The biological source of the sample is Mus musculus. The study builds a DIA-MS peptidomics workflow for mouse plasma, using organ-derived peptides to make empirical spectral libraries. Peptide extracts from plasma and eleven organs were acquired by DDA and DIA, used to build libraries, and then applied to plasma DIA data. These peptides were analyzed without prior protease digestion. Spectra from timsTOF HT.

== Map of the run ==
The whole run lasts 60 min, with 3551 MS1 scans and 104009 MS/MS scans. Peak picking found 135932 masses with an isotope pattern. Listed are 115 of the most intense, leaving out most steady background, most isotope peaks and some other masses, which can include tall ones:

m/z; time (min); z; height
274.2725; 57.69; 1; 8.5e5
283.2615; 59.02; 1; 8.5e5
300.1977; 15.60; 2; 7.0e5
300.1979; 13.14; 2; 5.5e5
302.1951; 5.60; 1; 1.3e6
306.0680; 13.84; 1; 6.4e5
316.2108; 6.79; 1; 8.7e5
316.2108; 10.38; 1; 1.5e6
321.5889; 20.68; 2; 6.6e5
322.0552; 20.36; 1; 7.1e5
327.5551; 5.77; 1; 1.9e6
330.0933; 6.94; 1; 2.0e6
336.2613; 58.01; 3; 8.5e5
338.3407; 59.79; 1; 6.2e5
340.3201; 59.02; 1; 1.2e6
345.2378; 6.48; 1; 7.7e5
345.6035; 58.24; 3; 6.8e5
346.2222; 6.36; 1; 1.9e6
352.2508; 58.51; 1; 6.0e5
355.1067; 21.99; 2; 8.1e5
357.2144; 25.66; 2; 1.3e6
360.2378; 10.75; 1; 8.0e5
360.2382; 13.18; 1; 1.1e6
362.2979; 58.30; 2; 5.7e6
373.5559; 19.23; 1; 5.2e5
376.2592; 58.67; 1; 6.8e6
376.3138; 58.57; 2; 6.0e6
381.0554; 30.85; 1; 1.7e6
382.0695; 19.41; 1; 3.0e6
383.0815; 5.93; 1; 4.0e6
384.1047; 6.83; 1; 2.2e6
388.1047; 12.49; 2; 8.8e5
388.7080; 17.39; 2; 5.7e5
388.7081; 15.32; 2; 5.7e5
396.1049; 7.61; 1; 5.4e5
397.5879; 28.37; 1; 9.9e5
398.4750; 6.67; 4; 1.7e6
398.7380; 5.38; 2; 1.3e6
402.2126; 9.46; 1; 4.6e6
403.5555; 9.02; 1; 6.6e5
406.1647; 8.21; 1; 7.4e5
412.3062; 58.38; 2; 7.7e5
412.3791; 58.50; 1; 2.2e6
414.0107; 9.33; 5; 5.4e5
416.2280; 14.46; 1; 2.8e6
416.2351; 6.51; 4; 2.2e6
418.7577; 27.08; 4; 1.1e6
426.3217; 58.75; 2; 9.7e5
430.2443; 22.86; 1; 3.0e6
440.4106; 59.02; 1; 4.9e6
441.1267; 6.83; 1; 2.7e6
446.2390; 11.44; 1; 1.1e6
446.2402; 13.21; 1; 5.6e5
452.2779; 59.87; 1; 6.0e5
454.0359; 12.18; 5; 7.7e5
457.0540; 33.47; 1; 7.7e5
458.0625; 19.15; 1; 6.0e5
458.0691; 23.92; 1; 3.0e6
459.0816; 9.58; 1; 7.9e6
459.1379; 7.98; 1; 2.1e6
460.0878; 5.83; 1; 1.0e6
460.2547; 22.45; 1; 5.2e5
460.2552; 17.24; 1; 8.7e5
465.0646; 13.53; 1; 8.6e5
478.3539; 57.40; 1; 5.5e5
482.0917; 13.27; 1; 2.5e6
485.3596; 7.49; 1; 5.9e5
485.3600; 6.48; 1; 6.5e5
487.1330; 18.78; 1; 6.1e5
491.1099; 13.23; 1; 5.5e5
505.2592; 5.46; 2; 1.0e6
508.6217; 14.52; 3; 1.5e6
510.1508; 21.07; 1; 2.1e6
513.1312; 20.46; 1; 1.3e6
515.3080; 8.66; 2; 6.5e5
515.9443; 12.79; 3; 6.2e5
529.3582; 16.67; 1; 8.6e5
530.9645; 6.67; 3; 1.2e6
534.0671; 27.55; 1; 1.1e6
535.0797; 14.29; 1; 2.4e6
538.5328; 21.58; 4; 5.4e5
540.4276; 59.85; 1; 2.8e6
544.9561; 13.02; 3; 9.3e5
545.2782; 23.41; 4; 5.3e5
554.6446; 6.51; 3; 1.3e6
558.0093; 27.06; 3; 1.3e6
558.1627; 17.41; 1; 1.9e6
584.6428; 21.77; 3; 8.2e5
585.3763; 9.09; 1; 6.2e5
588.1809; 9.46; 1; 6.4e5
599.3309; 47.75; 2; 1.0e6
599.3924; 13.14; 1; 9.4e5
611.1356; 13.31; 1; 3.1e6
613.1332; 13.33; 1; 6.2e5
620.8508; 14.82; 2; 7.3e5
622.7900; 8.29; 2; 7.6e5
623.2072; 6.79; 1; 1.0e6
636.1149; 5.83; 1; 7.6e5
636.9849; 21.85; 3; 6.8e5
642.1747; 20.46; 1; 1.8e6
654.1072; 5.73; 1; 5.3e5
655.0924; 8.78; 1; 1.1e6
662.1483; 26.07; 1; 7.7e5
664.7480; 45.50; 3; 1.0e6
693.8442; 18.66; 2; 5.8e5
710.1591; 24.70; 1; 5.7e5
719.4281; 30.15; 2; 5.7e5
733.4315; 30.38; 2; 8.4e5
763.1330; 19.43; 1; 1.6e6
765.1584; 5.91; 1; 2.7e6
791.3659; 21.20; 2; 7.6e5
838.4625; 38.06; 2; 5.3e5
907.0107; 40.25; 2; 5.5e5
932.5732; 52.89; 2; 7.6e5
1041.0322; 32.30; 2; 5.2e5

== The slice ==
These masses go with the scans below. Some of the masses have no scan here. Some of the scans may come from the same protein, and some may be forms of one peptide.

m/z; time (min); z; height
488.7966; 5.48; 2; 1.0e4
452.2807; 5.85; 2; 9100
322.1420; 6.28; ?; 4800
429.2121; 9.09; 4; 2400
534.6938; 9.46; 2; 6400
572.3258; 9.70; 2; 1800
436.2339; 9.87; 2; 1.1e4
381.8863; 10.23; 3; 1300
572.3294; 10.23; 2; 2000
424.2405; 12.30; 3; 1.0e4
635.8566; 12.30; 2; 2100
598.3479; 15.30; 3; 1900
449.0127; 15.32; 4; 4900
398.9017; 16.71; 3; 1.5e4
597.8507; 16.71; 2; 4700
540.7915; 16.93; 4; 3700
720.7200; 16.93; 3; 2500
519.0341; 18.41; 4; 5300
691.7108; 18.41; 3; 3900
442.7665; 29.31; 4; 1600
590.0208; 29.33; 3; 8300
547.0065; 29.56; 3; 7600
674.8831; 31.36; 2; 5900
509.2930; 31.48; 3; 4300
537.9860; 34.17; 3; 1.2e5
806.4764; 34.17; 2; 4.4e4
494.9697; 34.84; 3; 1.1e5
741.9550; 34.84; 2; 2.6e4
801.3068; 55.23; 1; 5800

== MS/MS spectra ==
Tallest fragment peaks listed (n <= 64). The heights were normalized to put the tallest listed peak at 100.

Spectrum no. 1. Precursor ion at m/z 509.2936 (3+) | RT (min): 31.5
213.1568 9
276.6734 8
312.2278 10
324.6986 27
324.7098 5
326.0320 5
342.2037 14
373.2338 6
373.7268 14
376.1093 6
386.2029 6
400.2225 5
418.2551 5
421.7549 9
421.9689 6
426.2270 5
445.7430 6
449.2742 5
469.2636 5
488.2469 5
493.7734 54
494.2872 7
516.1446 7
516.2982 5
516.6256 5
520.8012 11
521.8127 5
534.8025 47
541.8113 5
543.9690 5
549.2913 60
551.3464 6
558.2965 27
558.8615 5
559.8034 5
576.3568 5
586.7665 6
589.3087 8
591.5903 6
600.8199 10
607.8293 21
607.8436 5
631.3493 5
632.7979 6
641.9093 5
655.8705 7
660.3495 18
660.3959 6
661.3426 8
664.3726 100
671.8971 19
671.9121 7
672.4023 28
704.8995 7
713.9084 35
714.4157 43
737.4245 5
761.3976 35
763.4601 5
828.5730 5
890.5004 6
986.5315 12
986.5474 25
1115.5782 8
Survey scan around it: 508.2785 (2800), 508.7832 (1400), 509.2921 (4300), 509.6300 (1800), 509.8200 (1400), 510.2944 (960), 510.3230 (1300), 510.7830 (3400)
Annotated peaks:
312.2278 → b3
342.2037 → int LVE
386.2029 → y3-NH3
493.7734 → y8++
549.2913 → y9-H2O++
558.2965 → y9++
589.3087 → y4
607.8293 → y10++
660.3495 → y5
664.3726 → y11++
704.8995 → y12-H2O++
713.9084 → y12++
714.4157 → y12++ iso1
761.3976 → y6
986.5474 → y8
1115.5782 → y9
Potential peptides:
1. VVLVEPKTAWRLD 99%
Protein: 2',3'-cyclic-nucleotide 3'-phosphodiesterase (Cnp, P16330)

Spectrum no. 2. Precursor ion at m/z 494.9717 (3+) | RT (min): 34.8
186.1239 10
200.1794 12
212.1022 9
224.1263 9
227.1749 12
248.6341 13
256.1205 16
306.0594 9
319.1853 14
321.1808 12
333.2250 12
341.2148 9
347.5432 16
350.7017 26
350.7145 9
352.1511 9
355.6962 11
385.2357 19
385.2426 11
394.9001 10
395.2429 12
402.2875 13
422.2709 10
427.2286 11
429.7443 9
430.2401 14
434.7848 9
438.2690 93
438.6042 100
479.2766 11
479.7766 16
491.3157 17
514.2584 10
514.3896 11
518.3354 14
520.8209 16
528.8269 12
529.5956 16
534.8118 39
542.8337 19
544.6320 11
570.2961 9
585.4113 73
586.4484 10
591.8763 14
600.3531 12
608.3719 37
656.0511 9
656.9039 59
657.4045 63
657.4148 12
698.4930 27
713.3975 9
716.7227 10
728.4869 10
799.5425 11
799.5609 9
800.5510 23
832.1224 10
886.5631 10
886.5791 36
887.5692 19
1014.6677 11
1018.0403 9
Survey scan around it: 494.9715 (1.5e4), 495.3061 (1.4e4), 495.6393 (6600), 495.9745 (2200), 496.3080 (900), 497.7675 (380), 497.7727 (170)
Annotated peaks:
227.1749 → y2-H2O
427.2286 → int PGSGK
434.7848 → y8-H2O++
438.2690 → y13+++
438.6042 → y13+++ iso1
585.4113 → y5
608.3719 → y12++
656.9039 → y13++
657.4045 → y13++ iso1
698.4930 → y6
799.5425 → y7
886.5791 → y8
1014.6677 → y9
Potential peptides:
1. GLPGSGKSTLARLIL 99%
Protein: 2',3'-cyclic-nucleotide 3'-phosphodiesterase (Cnp, P16330)

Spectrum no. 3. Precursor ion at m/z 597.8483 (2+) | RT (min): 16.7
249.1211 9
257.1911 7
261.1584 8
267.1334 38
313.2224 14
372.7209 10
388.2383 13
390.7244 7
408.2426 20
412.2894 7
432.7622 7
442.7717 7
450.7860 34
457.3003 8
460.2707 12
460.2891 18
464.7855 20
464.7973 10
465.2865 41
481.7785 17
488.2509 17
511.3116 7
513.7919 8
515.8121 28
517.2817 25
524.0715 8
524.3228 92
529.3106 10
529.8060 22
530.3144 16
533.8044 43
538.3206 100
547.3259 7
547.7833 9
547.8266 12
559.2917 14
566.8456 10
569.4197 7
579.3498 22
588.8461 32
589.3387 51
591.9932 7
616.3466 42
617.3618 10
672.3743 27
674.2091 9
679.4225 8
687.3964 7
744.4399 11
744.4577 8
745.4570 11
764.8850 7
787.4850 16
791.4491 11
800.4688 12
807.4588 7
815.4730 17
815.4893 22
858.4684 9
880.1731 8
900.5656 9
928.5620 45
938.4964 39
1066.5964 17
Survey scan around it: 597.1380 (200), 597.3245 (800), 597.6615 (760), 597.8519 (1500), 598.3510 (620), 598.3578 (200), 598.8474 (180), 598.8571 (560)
Annotated peaks:
249.1211 → y2-H2O
261.1584 → int IF
267.1334 → y2
313.2224 → int KAI
372.7209 → b6++
388.2383 → b3
408.2426 → b7++
412.2894 → int VKAI
460.2891 → int KAIF
464.7855 → b8++
488.2509 → int KMEV
517.2817 → b4
529.3106 → b9-H2O++
529.8060 → b9-NH3++
533.8044 → y9++
538.3206 → b9++
579.3498 → y5
588.8461 → p-H2O++
589.3387 → p-NH3++
616.3466 → b5
744.4399 → b6
787.4850 → a7
807.4588 → y7
815.4730 → b7
900.5656 → a8
928.5620 → b8
938.4964 → y8
1066.5964 → y9
Potential peptides:
1. KKMEVKAIFT 99%
Protein: 2',3'-cyclic-nucleotide 3'-phosphodiesterase (Cnp, P16330)

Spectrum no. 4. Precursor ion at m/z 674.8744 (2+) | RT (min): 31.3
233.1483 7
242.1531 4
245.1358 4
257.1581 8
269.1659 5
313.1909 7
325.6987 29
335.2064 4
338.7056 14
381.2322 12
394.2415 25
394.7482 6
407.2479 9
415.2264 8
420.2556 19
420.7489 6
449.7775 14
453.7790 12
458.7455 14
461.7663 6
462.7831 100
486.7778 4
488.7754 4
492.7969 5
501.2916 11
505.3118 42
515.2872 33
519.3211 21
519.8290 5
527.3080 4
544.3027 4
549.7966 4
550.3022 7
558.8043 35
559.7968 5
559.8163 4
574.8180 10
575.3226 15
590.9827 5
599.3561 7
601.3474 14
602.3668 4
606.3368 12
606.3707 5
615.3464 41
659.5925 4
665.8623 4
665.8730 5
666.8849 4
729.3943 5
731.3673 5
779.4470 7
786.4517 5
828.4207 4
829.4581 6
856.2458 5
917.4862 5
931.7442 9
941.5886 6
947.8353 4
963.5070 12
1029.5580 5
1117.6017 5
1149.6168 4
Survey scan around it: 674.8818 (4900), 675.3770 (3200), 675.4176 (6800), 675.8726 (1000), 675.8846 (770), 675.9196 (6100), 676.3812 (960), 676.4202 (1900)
Annotated peaks:
233.1483 → y2
458.7455 → b8++
515.2872 → b9++
549.7966 → b10-H2O++
558.8043 → b10++
574.8180 → y10++
599.3561 → b6
606.3368 → b11-H2O++
615.3464 → b11++
665.8730 → p-H2O++
963.5070 → y8
1029.5580 → b9
Potential peptides:
1. SLGKGRWMLSLT 99%
Protein: 2',3'-cyclic-nucleotide 3'-phosphodiesterase (Cnp, P16330)

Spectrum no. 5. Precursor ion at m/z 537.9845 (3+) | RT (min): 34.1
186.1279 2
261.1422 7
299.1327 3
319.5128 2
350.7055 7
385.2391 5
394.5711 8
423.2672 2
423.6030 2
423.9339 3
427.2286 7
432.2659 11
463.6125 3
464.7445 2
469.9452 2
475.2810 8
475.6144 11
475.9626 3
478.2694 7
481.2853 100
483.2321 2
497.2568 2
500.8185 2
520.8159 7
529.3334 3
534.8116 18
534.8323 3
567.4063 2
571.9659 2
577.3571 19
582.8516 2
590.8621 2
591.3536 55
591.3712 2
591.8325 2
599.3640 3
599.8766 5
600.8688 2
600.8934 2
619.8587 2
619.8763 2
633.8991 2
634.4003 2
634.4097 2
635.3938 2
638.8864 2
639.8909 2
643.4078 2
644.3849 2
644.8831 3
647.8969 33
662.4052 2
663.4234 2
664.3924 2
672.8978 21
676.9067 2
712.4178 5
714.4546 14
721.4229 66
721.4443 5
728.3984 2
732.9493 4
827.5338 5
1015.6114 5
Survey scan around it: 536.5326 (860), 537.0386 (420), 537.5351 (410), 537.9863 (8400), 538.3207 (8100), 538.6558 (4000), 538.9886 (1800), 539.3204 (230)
Relative to scan 2, this peptide measures about 129.04 Da heavier. Shifted by that mass, divided by the ion's charge: scan 2's y5 to 714.4546 (y6 here), y6 to 827.5338 (y7 here), y8 to 1015.6114 (y9 here), y12++ to 672.8978 (y13++ here), y13++ to 721.4229 (y14++ here).
Annotated peaks:
261.1422 → y2
299.1327 → int PGSG
427.2286 → int PGSGK
481.2853 → y14+++
600.8688 → y11++
619.8587 → b13++
643.4078 → y5
644.3849 → y12++
644.8831 → y12++ iso1
664.3924 → y13-NH3++
672.8978 → y13++
712.4178 → y14-H2O++
714.4546 → y6
721.4229 → y14++
732.9493 → b15++
827.5338 → y7
1015.6114 → y9
Potential peptides:
1. GLPGSGKSTLARLILE 99%
Protein: 2',3'-cyclic-nucleotide 3'-phosphodiesterase (Cnp, P16330)

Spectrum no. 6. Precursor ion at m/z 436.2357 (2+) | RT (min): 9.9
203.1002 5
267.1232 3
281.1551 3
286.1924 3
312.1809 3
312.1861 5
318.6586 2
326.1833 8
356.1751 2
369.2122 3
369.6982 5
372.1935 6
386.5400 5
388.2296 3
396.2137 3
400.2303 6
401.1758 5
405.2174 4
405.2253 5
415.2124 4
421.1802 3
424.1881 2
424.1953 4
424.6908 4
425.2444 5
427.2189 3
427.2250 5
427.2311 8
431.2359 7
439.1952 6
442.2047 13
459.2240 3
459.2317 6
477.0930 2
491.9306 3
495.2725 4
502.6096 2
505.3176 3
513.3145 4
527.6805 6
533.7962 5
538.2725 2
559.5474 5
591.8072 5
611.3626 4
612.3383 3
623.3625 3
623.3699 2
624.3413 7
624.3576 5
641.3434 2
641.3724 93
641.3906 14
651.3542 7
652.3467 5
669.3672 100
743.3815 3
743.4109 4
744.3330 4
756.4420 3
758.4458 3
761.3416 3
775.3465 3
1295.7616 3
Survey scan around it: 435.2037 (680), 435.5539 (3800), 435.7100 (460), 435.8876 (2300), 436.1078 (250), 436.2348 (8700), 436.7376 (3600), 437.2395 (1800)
Annotated peaks:
203.1002 → y2
326.1833 → b6-H2O++
372.1935 → b3
427.2311 → p-H2O++
431.2359 → a4
442.2047 → b4-NH3
459.2317 → b4
538.2725 → b5-H2O
641.3724 → a6
651.3542 → b6-H2O
652.3467 → b6-NH3
669.3672 → b6
743.4109 → y7
Potential peptides:
1. QSRSPLPS 35%
2. QSRSLPPS 30%
3. SRQSLPPS 5%
4. anything else 30%

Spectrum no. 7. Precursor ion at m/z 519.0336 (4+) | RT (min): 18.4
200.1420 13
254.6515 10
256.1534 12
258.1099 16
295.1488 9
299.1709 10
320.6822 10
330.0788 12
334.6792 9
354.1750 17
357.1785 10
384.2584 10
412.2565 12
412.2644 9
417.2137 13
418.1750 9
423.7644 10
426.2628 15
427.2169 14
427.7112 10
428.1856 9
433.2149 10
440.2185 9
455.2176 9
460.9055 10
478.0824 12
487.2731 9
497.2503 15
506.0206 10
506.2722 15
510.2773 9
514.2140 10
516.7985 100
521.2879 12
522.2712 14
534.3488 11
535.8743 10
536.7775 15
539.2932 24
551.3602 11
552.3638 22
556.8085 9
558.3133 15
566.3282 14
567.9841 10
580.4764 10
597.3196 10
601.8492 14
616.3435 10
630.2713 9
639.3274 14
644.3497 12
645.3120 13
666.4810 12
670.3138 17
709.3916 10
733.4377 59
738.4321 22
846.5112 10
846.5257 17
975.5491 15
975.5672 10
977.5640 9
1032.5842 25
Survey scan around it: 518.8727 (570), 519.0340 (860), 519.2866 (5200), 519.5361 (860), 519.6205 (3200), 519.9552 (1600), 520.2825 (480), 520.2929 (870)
Annotated peaks:
200.1420 → a2
258.1099 → int GEA
357.1785 → int GEAV
423.7644 → y7++
427.2169 → b9-H2O++
427.7112 → b9-NH3++
506.2722 → y14+++
516.7985 → y9++
539.2932 → b6-H2O
552.3638 → int PRGKL
566.3282 → y10++
601.8492 → y11++
733.4377 → y6
846.5257 → y7
975.5672 → y8
1032.5842 → y9
Potential peptides:
1. QVKGGSQGEAVGELPRGKLY 90%
Protein: 2',3'-cyclic-nucleotide 3'-phosphodiesterase (Cnp, P16330)

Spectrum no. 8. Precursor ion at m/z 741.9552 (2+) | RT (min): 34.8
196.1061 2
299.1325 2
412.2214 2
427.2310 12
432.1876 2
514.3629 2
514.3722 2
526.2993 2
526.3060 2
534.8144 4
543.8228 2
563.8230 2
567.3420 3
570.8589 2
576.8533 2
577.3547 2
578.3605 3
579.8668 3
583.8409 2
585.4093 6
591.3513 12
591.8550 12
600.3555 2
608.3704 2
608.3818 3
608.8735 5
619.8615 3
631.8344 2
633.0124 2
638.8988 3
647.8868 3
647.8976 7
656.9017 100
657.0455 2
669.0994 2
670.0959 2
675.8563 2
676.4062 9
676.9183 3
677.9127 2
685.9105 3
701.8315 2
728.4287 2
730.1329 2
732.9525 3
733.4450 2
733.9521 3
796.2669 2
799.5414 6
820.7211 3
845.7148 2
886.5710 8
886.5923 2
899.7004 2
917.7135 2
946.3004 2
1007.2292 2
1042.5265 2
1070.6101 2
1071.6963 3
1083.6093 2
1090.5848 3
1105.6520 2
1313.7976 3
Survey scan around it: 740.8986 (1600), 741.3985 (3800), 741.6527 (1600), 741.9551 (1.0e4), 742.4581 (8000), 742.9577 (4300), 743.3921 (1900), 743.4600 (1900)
The same neutral mass as scan 2, at another charge and at about the same time. Recurring here: scan 2's y5, y7, y8, y12++ and y13++.
Annotated peaks:
412.2214 → b5
427.2310 → int PGSGK
514.3722 → y4
570.8589 → y11-H2O++
579.8668 → y11++
585.4093 → y5
608.3704 → y12++
619.8615 → b13++
647.8976 → y13-H2O++
656.9017 → y13++
676.4062 → b14++
732.9525 → p-H2O++
733.4450 → p-NH3++
733.9521 → p-NH3++ iso1
799.5414 → y7
886.5710 → y8
1071.6963 → y10
Potential peptides:
1. GLPGSGKSTLARLIL 99%
Protein: 2',3'-cyclic-nucleotide 3'-phosphodiesterase (Cnp, P16330)

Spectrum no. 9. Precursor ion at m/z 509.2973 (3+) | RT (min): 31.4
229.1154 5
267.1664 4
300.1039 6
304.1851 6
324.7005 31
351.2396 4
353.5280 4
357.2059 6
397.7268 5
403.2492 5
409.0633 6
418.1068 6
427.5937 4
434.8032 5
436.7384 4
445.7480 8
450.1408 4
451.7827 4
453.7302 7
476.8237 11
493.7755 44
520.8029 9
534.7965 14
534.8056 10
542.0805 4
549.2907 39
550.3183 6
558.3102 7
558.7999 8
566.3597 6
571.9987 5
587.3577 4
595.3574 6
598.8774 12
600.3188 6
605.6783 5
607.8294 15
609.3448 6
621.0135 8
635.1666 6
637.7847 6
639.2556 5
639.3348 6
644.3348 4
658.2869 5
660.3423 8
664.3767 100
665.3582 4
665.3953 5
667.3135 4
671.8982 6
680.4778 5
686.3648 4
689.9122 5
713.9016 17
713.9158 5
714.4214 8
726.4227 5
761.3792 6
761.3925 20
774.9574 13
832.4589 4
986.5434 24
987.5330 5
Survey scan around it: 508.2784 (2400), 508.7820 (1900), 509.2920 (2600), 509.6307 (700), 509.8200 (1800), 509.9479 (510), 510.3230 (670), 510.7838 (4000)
Same precursor as scan 1 and at about the same time. Shared peaks include scan 1's y5, y6, y8, y8++, y10++, y11++ and y12++.
Annotated peaks:
229.1154 → y2-H2O
436.7384 → y7-NH3++
493.7755 → y8++
549.2907 → y9-H2O++
607.8294 → y10++
660.3423 → y5
664.3767 → y11++
713.9016 → y12++
761.3925 → y6
986.5434 → y8
Potential peptides:
1. VVLVEPKTAWRLD 99%
Protein: 2',3'-cyclic-nucleotide 3'-phosphodiesterase (Cnp, P16330)

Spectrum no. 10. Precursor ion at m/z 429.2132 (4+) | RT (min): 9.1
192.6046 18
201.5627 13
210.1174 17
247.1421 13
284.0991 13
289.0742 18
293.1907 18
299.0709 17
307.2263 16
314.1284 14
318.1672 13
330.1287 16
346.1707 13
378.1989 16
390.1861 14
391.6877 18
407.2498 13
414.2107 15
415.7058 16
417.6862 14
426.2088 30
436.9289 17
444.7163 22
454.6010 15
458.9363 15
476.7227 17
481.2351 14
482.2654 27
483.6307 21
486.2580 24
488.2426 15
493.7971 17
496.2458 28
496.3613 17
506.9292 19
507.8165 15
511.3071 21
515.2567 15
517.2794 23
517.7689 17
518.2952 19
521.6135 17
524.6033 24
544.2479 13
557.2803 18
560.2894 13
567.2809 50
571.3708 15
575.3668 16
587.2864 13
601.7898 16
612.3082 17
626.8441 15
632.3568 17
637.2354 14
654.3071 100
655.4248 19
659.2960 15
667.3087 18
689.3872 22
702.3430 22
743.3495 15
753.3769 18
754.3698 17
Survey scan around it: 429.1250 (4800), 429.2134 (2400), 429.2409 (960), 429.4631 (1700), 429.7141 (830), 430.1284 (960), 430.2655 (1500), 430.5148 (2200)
Annotated peaks:
415.7058 → b7++
481.2351 → b8++
496.2458 → y4
544.2479 → b4
557.2803 → y10++
567.2809 → y5
654.3071 → y6
667.3087 → b12++
753.3769 → y7
Potential peptides:
1. KYHDGTKMVSADAYK 99%
Protein: 2',3'-cyclic-nucleotide 3'-phosphodiesterase (Cnp, P16330)

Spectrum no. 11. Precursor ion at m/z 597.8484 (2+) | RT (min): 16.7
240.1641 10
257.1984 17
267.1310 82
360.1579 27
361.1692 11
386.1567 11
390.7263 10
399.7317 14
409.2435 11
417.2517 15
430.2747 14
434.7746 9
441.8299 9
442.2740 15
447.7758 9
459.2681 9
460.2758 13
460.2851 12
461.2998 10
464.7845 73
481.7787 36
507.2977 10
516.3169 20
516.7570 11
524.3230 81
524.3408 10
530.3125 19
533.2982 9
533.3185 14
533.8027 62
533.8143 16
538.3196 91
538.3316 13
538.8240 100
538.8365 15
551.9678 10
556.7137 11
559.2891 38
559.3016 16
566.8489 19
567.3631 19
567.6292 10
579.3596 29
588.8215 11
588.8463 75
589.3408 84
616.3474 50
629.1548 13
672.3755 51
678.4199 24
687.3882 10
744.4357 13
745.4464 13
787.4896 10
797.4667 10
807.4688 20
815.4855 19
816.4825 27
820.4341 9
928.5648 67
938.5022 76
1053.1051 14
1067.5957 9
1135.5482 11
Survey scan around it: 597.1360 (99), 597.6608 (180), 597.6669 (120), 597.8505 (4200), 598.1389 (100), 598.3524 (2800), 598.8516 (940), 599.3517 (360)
The same precursor as scan 3 and at about the same time. Recurring here: scan 3's b8, b8++, b9++, y2, y5, y7, y8 and y9++.
Annotated peaks:
257.1984 → b2
267.1310 → y2
360.1579 → int MEV
399.7317 → b7-NH3++
464.7845 → b8++
533.8027 → y9++
538.3196 → b9++
538.8240 → b9++ iso1
579.3596 → y5
588.8463 → p-H2O++
589.3408 → p-NH3++
616.3474 → b5
678.4199 → y6
744.4357 → b6
787.4896 → a7
797.4667 → b7-H2O
807.4688 → y7
815.4855 → b7
928.5648 → b8
938.5022 → y8
Potential peptides:
1. KKMEVKAIFT 99%
Protein: 2',3'-cyclic-nucleotide 3'-phosphodiesterase (Cnp, P16330)

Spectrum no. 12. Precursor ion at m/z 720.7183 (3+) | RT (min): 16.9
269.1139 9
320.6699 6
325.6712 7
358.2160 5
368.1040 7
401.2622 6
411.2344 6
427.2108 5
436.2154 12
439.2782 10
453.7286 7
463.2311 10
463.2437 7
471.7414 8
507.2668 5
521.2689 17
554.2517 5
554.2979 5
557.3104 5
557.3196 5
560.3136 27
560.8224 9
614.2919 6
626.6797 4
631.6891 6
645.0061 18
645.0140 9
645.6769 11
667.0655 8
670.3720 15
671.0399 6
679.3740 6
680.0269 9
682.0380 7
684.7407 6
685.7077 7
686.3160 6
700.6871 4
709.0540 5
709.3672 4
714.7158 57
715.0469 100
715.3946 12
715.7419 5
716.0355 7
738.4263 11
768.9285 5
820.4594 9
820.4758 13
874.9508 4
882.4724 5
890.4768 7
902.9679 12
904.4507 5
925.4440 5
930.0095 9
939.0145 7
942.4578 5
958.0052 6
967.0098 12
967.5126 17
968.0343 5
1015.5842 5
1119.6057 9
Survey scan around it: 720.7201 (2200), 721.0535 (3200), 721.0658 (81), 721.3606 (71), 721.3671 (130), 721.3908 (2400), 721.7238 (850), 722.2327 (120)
Compared with scan 7, the neutral mass is about 87.03 Da heavier. Moved by the same mass, divided by the ion's charge: that scan's y6 to 820.4758 (y7 here), y9 to 1119.6057 (y10 here), y9++ to 560.3136 (y10++ here).
Annotated peaks:
269.1139 → y2
427.2108 → b9-H2O++
436.2154 → b9++
439.2782 → int PRGK
463.2311 → b10-NH3++
471.7414 → b10++
521.2689 → b11++
557.3104 → b6
560.3136 → y10++
614.2919 → b13++
645.0140 → y19+++
714.7158 → p-H2O+++
715.0469 → p-NH3+++
820.4758 → y7
902.9679 → y18++
925.4440 → b10-NH3
942.4578 → b10
958.0052 → y19-H2O++
967.0098 → y19++
967.5126 → y19++ iso1
1119.6057 → y10
Potential peptides:
1. QVKGGSQGEAVGELPRGKLYS 90%
Protein: 2',3'-cyclic-nucleotide 3'-phosphodiesterase (Cnp, P16330)

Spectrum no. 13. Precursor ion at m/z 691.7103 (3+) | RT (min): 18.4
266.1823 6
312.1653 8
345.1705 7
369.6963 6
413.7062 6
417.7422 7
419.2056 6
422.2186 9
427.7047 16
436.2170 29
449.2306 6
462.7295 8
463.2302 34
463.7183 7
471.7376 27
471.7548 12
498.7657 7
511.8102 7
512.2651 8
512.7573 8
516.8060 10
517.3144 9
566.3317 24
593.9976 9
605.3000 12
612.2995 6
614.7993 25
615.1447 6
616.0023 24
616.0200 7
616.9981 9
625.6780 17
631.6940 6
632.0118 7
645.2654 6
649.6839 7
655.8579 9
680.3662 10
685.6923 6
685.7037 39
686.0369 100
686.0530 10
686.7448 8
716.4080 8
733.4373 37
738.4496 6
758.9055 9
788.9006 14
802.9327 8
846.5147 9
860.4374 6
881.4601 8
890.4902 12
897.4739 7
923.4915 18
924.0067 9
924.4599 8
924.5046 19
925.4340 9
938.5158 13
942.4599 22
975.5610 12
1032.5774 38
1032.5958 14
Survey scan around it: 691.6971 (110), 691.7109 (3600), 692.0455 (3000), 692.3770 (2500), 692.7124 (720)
The same neutral mass as scan 7, at another charge and at about the same time. Shared peaks include that scan's y6, y7, y8, y9 and y10++.
Annotated peaks:
427.7047 → b9-NH3++
436.2170 → b9++
462.7295 → b10-H2O++
463.2302 → b10-NH3++
471.7376 → b10++
512.2651 → b11-H2O++
512.7573 → b11-NH3++
566.3317 → y10++
605.3000 → b13-H2O++
685.7037 → p-H2O+++
686.0369 → p-NH3+++
716.4080 → y6-NH3
733.4373 → y6
758.9055 → y14++
788.9006 → b16-NH3++
846.5147 → y7
881.4601 → b18-NH3++
923.4915 → y18++
924.4599 → b10-H2O
925.4340 → b10-NH3
942.4599 → b10
975.5610 → y8
1032.5774 → y9
Potential peptides:
1. QVKGGSQGEAVGELPRGKLY 90%
Protein: 2',3'-cyclic-nucleotide 3'-phosphodiesterase (Cnp, P16330)

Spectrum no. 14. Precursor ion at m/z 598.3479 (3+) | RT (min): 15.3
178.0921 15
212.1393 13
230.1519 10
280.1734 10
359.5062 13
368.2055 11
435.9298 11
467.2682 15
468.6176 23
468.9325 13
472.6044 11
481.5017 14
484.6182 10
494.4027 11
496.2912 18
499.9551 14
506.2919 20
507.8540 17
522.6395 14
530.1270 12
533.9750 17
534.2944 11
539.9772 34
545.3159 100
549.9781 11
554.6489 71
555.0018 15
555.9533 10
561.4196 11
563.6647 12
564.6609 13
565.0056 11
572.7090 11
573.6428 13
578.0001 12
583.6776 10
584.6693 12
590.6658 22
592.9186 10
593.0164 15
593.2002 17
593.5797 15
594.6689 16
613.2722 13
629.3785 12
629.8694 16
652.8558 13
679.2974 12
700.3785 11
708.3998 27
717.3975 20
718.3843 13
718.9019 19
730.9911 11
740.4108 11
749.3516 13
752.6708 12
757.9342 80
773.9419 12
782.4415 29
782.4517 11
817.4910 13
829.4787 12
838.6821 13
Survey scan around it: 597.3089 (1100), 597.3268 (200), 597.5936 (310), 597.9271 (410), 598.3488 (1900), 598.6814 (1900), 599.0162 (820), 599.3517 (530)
Annotated peaks:
212.1393 → b2-H2O
230.1519 → b2
506.2919 → y4
564.6609 → y15+++
708.3998 → b13++
757.9342 → b14++
773.9419 → y14-NH3++
782.4415 → y14++
Potential peptides:
1. TKKSSETLRKAGQVFL 90%
Protein: 2',3'-cyclic-nucleotide 3'-phosphodiesterase (Cnp, P16330)

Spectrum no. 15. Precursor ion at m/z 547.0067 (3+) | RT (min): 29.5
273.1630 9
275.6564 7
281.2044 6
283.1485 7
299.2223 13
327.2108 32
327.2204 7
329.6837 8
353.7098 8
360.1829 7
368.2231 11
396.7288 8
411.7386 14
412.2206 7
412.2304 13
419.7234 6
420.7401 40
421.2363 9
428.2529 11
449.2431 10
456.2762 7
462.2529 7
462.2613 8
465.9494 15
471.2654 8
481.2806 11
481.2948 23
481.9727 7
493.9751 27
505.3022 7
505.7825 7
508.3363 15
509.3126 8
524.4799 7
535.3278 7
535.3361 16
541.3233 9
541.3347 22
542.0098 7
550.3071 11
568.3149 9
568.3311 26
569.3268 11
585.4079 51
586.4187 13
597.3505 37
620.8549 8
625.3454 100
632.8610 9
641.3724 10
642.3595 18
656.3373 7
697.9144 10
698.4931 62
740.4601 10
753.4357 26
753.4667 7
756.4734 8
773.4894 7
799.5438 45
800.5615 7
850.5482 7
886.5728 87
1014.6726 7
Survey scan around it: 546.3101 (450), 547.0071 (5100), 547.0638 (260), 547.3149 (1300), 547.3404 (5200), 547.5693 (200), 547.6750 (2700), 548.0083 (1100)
Against scan 8, this peptide measures about 156.10 Da heavier. The peaks in common include scan 8's y5, y7 and y8. Shifted by that mass, divided by the ion's charge: that scan's b5 to 568.3149 (b6 here), b13++ to 697.9144 (b14++ here).
Annotated peaks:
275.6564 → b6-H2O++
299.2223 → a3
327.2108 → b3
368.2231 → b8-H2O++
411.7386 → b9-H2O++
412.2206 → b9-NH3++
420.7401 → b9++
462.2529 → b10-H2O++
471.2654 → b10++
481.2948 → b5
541.3347 → p-NH3+++
550.3071 → b6-H2O
568.3149 → b6
585.4079 → y5
597.3505 → a7
625.3454 → b7
632.8610 → b13-NH3++
641.3724 → b13++
697.9144 → b14++
698.4931 → y6
753.4357 → b8
799.5438 → y7
886.5728 → y8
1014.6726 → y9
Potential peptides:
1. RGLPGSGKSTLARLIL 99%
Protein: 2',3'-cyclic-nucleotide 3'-phosphodiesterase (Cnp, P16330)

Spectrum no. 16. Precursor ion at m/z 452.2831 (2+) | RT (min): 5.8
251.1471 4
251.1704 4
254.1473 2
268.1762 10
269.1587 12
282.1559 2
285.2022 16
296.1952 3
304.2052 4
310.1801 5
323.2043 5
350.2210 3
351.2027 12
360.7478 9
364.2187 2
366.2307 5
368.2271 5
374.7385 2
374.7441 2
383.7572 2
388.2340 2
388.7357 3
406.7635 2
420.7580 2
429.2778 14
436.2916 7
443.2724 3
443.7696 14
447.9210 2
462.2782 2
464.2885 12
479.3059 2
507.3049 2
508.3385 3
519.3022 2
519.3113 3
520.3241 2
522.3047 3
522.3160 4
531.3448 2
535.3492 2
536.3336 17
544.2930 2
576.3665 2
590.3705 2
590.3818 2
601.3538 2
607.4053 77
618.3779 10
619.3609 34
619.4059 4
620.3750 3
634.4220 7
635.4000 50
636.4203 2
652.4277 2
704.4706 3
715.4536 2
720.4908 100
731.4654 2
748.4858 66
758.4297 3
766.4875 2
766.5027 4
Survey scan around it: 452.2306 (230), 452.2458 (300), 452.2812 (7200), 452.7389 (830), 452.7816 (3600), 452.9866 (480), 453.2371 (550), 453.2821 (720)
Annotated peaks:
268.1762 → b2-NH3
269.1587 → y2
285.2022 → b2
310.1801 → y6++
350.2210 → y3-H2O
351.2027 → int PPGV
366.2307 → b7-NH3++
368.2271 → y3
374.7441 → b7++
388.2340 → y7++
443.2724 → p-H2O++
443.7696 → p-NH3++
462.2782 → b4-NH3
464.2885 → int PPGVL
479.3059 → b4
508.3385 → a5
519.3022 → b5-NH3
522.3047 → y5
536.3336 → b5
607.4053 → a6
618.3779 → b6-NH3
619.3609 → y6
635.4000 → b6
720.4908 → a7
731.4654 → b7-NH3
748.4858 → b7
758.4297 → y7-NH3
Potential peptides:
1. KRPPGVLH 99%
Protein: 2',3'-cyclic-nucleotide 3'-phosphodiesterase (Cnp, P16330)

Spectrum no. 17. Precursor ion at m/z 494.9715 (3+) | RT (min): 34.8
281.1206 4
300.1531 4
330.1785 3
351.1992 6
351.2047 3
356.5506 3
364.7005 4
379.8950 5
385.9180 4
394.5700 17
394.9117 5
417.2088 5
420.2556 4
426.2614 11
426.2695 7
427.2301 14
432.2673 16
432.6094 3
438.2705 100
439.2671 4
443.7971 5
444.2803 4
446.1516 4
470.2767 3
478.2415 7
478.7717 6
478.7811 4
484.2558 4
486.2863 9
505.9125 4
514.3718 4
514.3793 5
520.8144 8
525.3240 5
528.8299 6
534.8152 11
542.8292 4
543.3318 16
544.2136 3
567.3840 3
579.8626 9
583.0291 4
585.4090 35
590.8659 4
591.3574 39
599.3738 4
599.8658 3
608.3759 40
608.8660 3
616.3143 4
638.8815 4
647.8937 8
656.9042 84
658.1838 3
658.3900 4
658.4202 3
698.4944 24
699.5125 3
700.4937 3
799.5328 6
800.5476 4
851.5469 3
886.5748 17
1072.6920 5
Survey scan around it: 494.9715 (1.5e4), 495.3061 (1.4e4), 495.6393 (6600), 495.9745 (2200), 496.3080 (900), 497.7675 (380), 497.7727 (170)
The same precursor as scan 2 and at about the same time. The peaks in common include scan 2's y5, y6, y8, y12++, y13++ and y13+++.
Annotated peaks:
330.1785 → int GSGK
427.2301 → int PGSGK
438.2705 → y13+++
514.3718 → y4
579.8626 → y11++
585.4090 → y5
599.3738 → y12-H2O++
599.8658 → y12-NH3++
608.3759 → y12++
647.8937 → y13-H2O++
656.9042 → y13++
698.4944 → y6
886.5748 → y8
Potential peptides:
1. GLPGSGKSTLARLIL 99%
Protein: 2',3'-cyclic-nucleotide 3'-phosphodiesterase (Cnp, P16330)

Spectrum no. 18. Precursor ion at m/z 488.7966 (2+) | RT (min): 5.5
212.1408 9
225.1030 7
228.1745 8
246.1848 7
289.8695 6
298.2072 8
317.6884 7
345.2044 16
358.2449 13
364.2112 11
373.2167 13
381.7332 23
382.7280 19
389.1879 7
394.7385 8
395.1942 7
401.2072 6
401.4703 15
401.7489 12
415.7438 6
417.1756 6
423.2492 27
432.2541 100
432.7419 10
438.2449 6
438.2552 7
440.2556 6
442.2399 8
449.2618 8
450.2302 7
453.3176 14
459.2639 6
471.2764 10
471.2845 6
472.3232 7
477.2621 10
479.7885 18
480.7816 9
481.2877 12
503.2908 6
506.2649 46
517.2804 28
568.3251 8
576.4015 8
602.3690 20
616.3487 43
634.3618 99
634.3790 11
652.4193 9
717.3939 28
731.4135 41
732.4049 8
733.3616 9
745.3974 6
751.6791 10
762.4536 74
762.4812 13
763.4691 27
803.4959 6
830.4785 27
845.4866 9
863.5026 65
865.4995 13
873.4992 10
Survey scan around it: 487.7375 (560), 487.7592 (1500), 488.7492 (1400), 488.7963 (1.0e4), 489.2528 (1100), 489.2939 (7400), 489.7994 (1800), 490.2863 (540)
Annotated peaks:
246.1848 → y2
317.6884 → y5++
358.2449 → int TKK
373.2167 → y6-NH3++
381.7332 → y6++
389.1879 → int KME
415.7438 → b7++
423.2492 → y7-H2O++
432.2541 → y7++
453.3176 → b4-H2O
479.7885 → p-H2O++
506.2649 → y4
517.2804 → int KKME
602.3690 → b5
616.3487 → y5-H2O
634.3618 → y5
731.4135 → b6
762.4536 → y6
830.4785 → b7
845.4866 → y7-H2O
863.5026 → y7
Potential peptides:
1. LTKKMEVK 99%
Protein: 2',3'-cyclic-nucleotide 3'-phosphodiesterase (Cnp, P16330)

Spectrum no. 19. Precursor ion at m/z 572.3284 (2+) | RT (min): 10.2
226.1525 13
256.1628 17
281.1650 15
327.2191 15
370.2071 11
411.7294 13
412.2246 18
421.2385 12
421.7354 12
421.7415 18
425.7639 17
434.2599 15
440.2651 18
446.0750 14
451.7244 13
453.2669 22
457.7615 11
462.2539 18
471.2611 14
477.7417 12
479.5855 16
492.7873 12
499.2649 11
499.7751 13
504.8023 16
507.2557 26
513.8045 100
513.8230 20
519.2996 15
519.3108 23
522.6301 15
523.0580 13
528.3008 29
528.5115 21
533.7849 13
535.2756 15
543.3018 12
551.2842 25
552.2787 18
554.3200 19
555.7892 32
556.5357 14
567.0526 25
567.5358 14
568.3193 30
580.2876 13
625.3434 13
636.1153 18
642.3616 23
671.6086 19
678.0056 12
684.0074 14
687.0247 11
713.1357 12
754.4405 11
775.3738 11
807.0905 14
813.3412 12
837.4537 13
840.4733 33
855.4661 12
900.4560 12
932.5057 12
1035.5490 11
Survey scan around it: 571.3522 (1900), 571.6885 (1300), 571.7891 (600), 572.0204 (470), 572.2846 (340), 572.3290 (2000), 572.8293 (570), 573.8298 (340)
Compared with scan 15, this peptide measures about 495.36 Da lighter. The peaks in common include scan 15's b3, b6, b7 and b10++. Shifted by that mass: scan 15's y9 to 519.3108 (y5 here).
Annotated peaks:
327.2191 → b3
411.7294 → b9-H2O++
412.2246 → b9-NH3++
462.2539 → b10-H2O++
471.2611 → b10++
519.2996 → b11-NH3++
519.3108 → y5
551.2842 → b6-NH3
568.3193 → b6
625.3434 → b7
840.4733 → b9
Potential peptides:
1. RGLPGSGKSTLA 90%
Protein: 2',3'-cyclic-nucleotide 3'-phosphodiesterase (Cnp, P16330)

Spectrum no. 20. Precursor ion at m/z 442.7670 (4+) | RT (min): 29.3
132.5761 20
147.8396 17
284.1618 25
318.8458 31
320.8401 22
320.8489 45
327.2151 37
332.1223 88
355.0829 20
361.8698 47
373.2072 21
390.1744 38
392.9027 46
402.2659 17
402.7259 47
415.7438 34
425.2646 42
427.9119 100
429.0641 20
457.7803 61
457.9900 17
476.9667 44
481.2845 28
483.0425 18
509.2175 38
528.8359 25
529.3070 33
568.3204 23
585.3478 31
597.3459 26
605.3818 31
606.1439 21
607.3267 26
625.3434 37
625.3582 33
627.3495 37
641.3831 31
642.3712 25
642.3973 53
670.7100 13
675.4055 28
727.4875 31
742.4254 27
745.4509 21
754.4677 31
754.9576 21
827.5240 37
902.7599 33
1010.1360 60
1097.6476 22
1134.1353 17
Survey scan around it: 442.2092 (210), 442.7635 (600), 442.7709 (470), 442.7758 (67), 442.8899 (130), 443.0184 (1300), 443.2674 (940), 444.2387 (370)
Against scan 15, this peptide measures about 129.04 Da heavier. Recurring here: that scan's b3, b5, b6, b7 and b13++. Moved by the same mass: scan 15's y6 to 827.5240 (y7 here).
Annotated peaks:
327.2151 → b3
373.2072 → int STLA
427.9119 → b13+++
481.2845 → b5
568.3204 → b6
597.3459 → a7
607.3267 → b7-H2O
625.3434 → b7
641.3831 → b13++
745.4509 → b15-H2O++
754.4677 → b15++
827.5240 → y7
Potential peptides:
1. RGLPGSGKSTLARLILE 90%
Protein: 2',3'-cyclic-nucleotide 3'-phosphodiesterase (Cnp, P16330)

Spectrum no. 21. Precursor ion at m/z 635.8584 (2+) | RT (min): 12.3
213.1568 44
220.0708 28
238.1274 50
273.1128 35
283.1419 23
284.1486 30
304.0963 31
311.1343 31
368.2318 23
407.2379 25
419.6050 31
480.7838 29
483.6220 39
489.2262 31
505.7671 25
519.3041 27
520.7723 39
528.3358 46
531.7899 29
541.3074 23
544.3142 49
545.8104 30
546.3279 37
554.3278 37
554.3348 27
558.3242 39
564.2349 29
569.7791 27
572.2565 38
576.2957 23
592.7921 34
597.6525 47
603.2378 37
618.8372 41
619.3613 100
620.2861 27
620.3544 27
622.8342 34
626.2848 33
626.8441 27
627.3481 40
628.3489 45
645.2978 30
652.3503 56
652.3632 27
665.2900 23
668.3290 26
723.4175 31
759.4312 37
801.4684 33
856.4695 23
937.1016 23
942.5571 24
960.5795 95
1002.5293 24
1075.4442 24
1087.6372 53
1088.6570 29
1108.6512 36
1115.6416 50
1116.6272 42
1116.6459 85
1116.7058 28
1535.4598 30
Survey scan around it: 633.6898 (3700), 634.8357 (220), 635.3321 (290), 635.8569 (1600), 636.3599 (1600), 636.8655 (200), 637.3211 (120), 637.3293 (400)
Compared with scan 16, this peptide measures about 367.15 Da heavier. Shared peaks include that scan's y3 and y6. Moved by the same mass, divided by the ion's charge: that scan's b7 to 1115.6416 (b10 here), b7++ to 558.3242 (b10++ here).
Annotated peaks:
283.1419 → a2
368.2318 → y3
545.8104 → y10-NH3++
554.3278 → y10++
558.3242 → b10++
619.3613 → y6
627.3481 → p-NH3++
960.5795 → y9
1115.6416 → b10
Potential peptides:
1. YFGKRPPGVLH 99%
Protein: 2',3'-cyclic-nucleotide 3'-phosphodiesterase (Cnp, P16330)

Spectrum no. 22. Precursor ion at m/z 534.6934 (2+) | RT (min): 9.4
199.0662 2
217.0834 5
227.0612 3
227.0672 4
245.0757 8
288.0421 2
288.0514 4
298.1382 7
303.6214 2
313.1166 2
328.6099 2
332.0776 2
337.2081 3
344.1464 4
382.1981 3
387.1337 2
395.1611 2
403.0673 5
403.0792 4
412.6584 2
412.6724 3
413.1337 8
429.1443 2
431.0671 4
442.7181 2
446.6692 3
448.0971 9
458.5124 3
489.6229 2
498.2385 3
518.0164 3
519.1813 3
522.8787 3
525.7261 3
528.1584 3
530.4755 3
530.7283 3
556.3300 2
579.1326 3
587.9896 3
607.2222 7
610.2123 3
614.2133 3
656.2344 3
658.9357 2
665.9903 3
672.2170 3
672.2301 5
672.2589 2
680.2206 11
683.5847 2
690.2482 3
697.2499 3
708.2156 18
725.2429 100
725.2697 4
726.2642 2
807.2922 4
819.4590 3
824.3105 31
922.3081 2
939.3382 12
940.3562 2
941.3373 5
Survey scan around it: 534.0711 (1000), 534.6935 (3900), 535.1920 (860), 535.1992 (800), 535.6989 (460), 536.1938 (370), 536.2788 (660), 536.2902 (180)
Annotated peaks:
217.0834 → a2
227.0672 → b2-H2O
245.0757 → b2
344.1464 → b3
610.2123 → y6
708.2156 → y7-NH3
725.2429 → y7
807.2922 → y8-NH3
824.3105 → y8
922.3081 → b9
939.3382 → y9
Potential peptides:
1. EDVDECSSGQ 95%
Protein: Adhesion G protein-coupled receptor E5 (Adgre5, Q9Z0M6)

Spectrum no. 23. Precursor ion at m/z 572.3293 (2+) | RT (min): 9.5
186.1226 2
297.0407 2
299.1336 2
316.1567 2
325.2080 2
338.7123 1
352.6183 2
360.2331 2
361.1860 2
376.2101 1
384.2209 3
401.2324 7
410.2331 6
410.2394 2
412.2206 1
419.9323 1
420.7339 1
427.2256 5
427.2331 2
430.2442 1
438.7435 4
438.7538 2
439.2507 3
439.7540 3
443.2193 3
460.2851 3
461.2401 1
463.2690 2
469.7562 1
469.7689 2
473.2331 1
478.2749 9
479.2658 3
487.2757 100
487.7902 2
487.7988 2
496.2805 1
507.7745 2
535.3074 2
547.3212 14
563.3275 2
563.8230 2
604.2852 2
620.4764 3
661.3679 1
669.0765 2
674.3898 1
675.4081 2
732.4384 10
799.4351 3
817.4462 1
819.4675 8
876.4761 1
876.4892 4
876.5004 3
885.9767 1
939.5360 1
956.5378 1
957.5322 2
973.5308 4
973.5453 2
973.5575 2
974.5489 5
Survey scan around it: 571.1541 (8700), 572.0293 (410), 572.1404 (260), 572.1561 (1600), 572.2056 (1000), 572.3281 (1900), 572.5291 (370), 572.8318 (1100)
Compared with scan 17, this peptide measures about 339.25 Da lighter. Moved by the same mass, divided by the ion's charge: that scan's y8 to 547.3212 (y5 here), y11++ to 410.2394 (y8++ here), y12++ to 438.7435 (y9++ here), y13++ to 487.2757 (y10++ here).
Annotated peaks:
186.1226 → int GK
299.1336 → int PGSG
401.2324 → y8-H2O++
410.2394 → y8++
412.2206 → b5
427.2331 → int PGSGK
438.7435 → y9++
460.2851 → y4
478.2749 → y10-H2O++
487.2757 → y10++
535.3074 → y11-NH3++
547.3212 → y5
563.3275 → p-H2O++
563.8230 → p-NH3++
675.4081 → y6
732.4384 → y7
819.4675 → y8
876.4892 → y9
973.5453 → y10
Potential peptides:
1. GLPGSGKSTLAR 99%
Protein: 2',3'-cyclic-nucleotide 3'-phosphodiesterase (Cnp, P16330)

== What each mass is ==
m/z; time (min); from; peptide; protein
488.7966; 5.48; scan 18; LTKKMEVK; Cnp
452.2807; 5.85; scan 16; KRPPGVLH; Cnp
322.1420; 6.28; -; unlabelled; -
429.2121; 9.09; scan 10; KYHDGTKMVSADAYK; Cnp
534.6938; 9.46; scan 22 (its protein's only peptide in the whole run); EDVDECSSGQ; Adgre5 (rests on one peptide)
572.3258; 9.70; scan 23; GLPGSGKSTLAR; Cnp
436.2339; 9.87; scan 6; QSRSPLPS (only a guess); -
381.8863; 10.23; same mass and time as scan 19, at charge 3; RGLPGSGKSTLA; Cnp
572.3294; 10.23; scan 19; RGLPGSGKSTLA; Cnp
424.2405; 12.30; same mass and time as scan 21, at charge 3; YFGKRPPGVLH; Cnp
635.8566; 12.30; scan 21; YFGKRPPGVLH; Cnp
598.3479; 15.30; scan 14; TKKSSETLRKAGQVFL; Cnp
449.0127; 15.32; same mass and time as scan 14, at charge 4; TKKSSETLRKAGQVFL; Cnp
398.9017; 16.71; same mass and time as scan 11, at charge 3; KKMEVKAIFT; Cnp
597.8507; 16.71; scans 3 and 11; KKMEVKAIFT; Cnp
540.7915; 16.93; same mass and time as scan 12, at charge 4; QVKGGSQGEAVGELPRGKLYS; Cnp
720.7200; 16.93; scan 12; QVKGGSQGEAVGELPRGKLYS; Cnp
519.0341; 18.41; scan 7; QVKGGSQGEAVGELPRGKLY; Cnp
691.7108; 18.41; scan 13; QVKGGSQGEAVGELPRGKLY; Cnp
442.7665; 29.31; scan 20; RGLPGSGKSTLARLILE; Cnp
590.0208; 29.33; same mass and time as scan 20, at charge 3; RGLPGSGKSTLARLILE; Cnp
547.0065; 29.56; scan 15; RGLPGSGKSTLARLIL; Cnp
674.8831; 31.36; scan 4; SLGKGRWMLSLT; Cnp
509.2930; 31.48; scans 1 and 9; VVLVEPKTAWRLD; Cnp
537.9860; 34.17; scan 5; GLPGSGKSTLARLILE; Cnp
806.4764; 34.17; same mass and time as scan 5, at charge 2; GLPGSGKSTLARLILE; Cnp
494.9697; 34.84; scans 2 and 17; GLPGSGKSTLARLIL; Cnp
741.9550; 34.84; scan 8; GLPGSGKSTLARLIL; Cnp
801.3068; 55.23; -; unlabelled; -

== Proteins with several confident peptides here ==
- Scans 1, 2, 3, 4, 5, 7, 8, 9, 10, 11, 12, 13, 14, 15, 16, 17, 18, 19, 20, 21 and 23: 16 peptides of 2',3'-cyclic-nucleotide 3'-phosphodiesterase (Cnp, P16330). These scans cover residues 56-87, 144-156, 194-209, 240-250 and 353-394 of its 420 residues.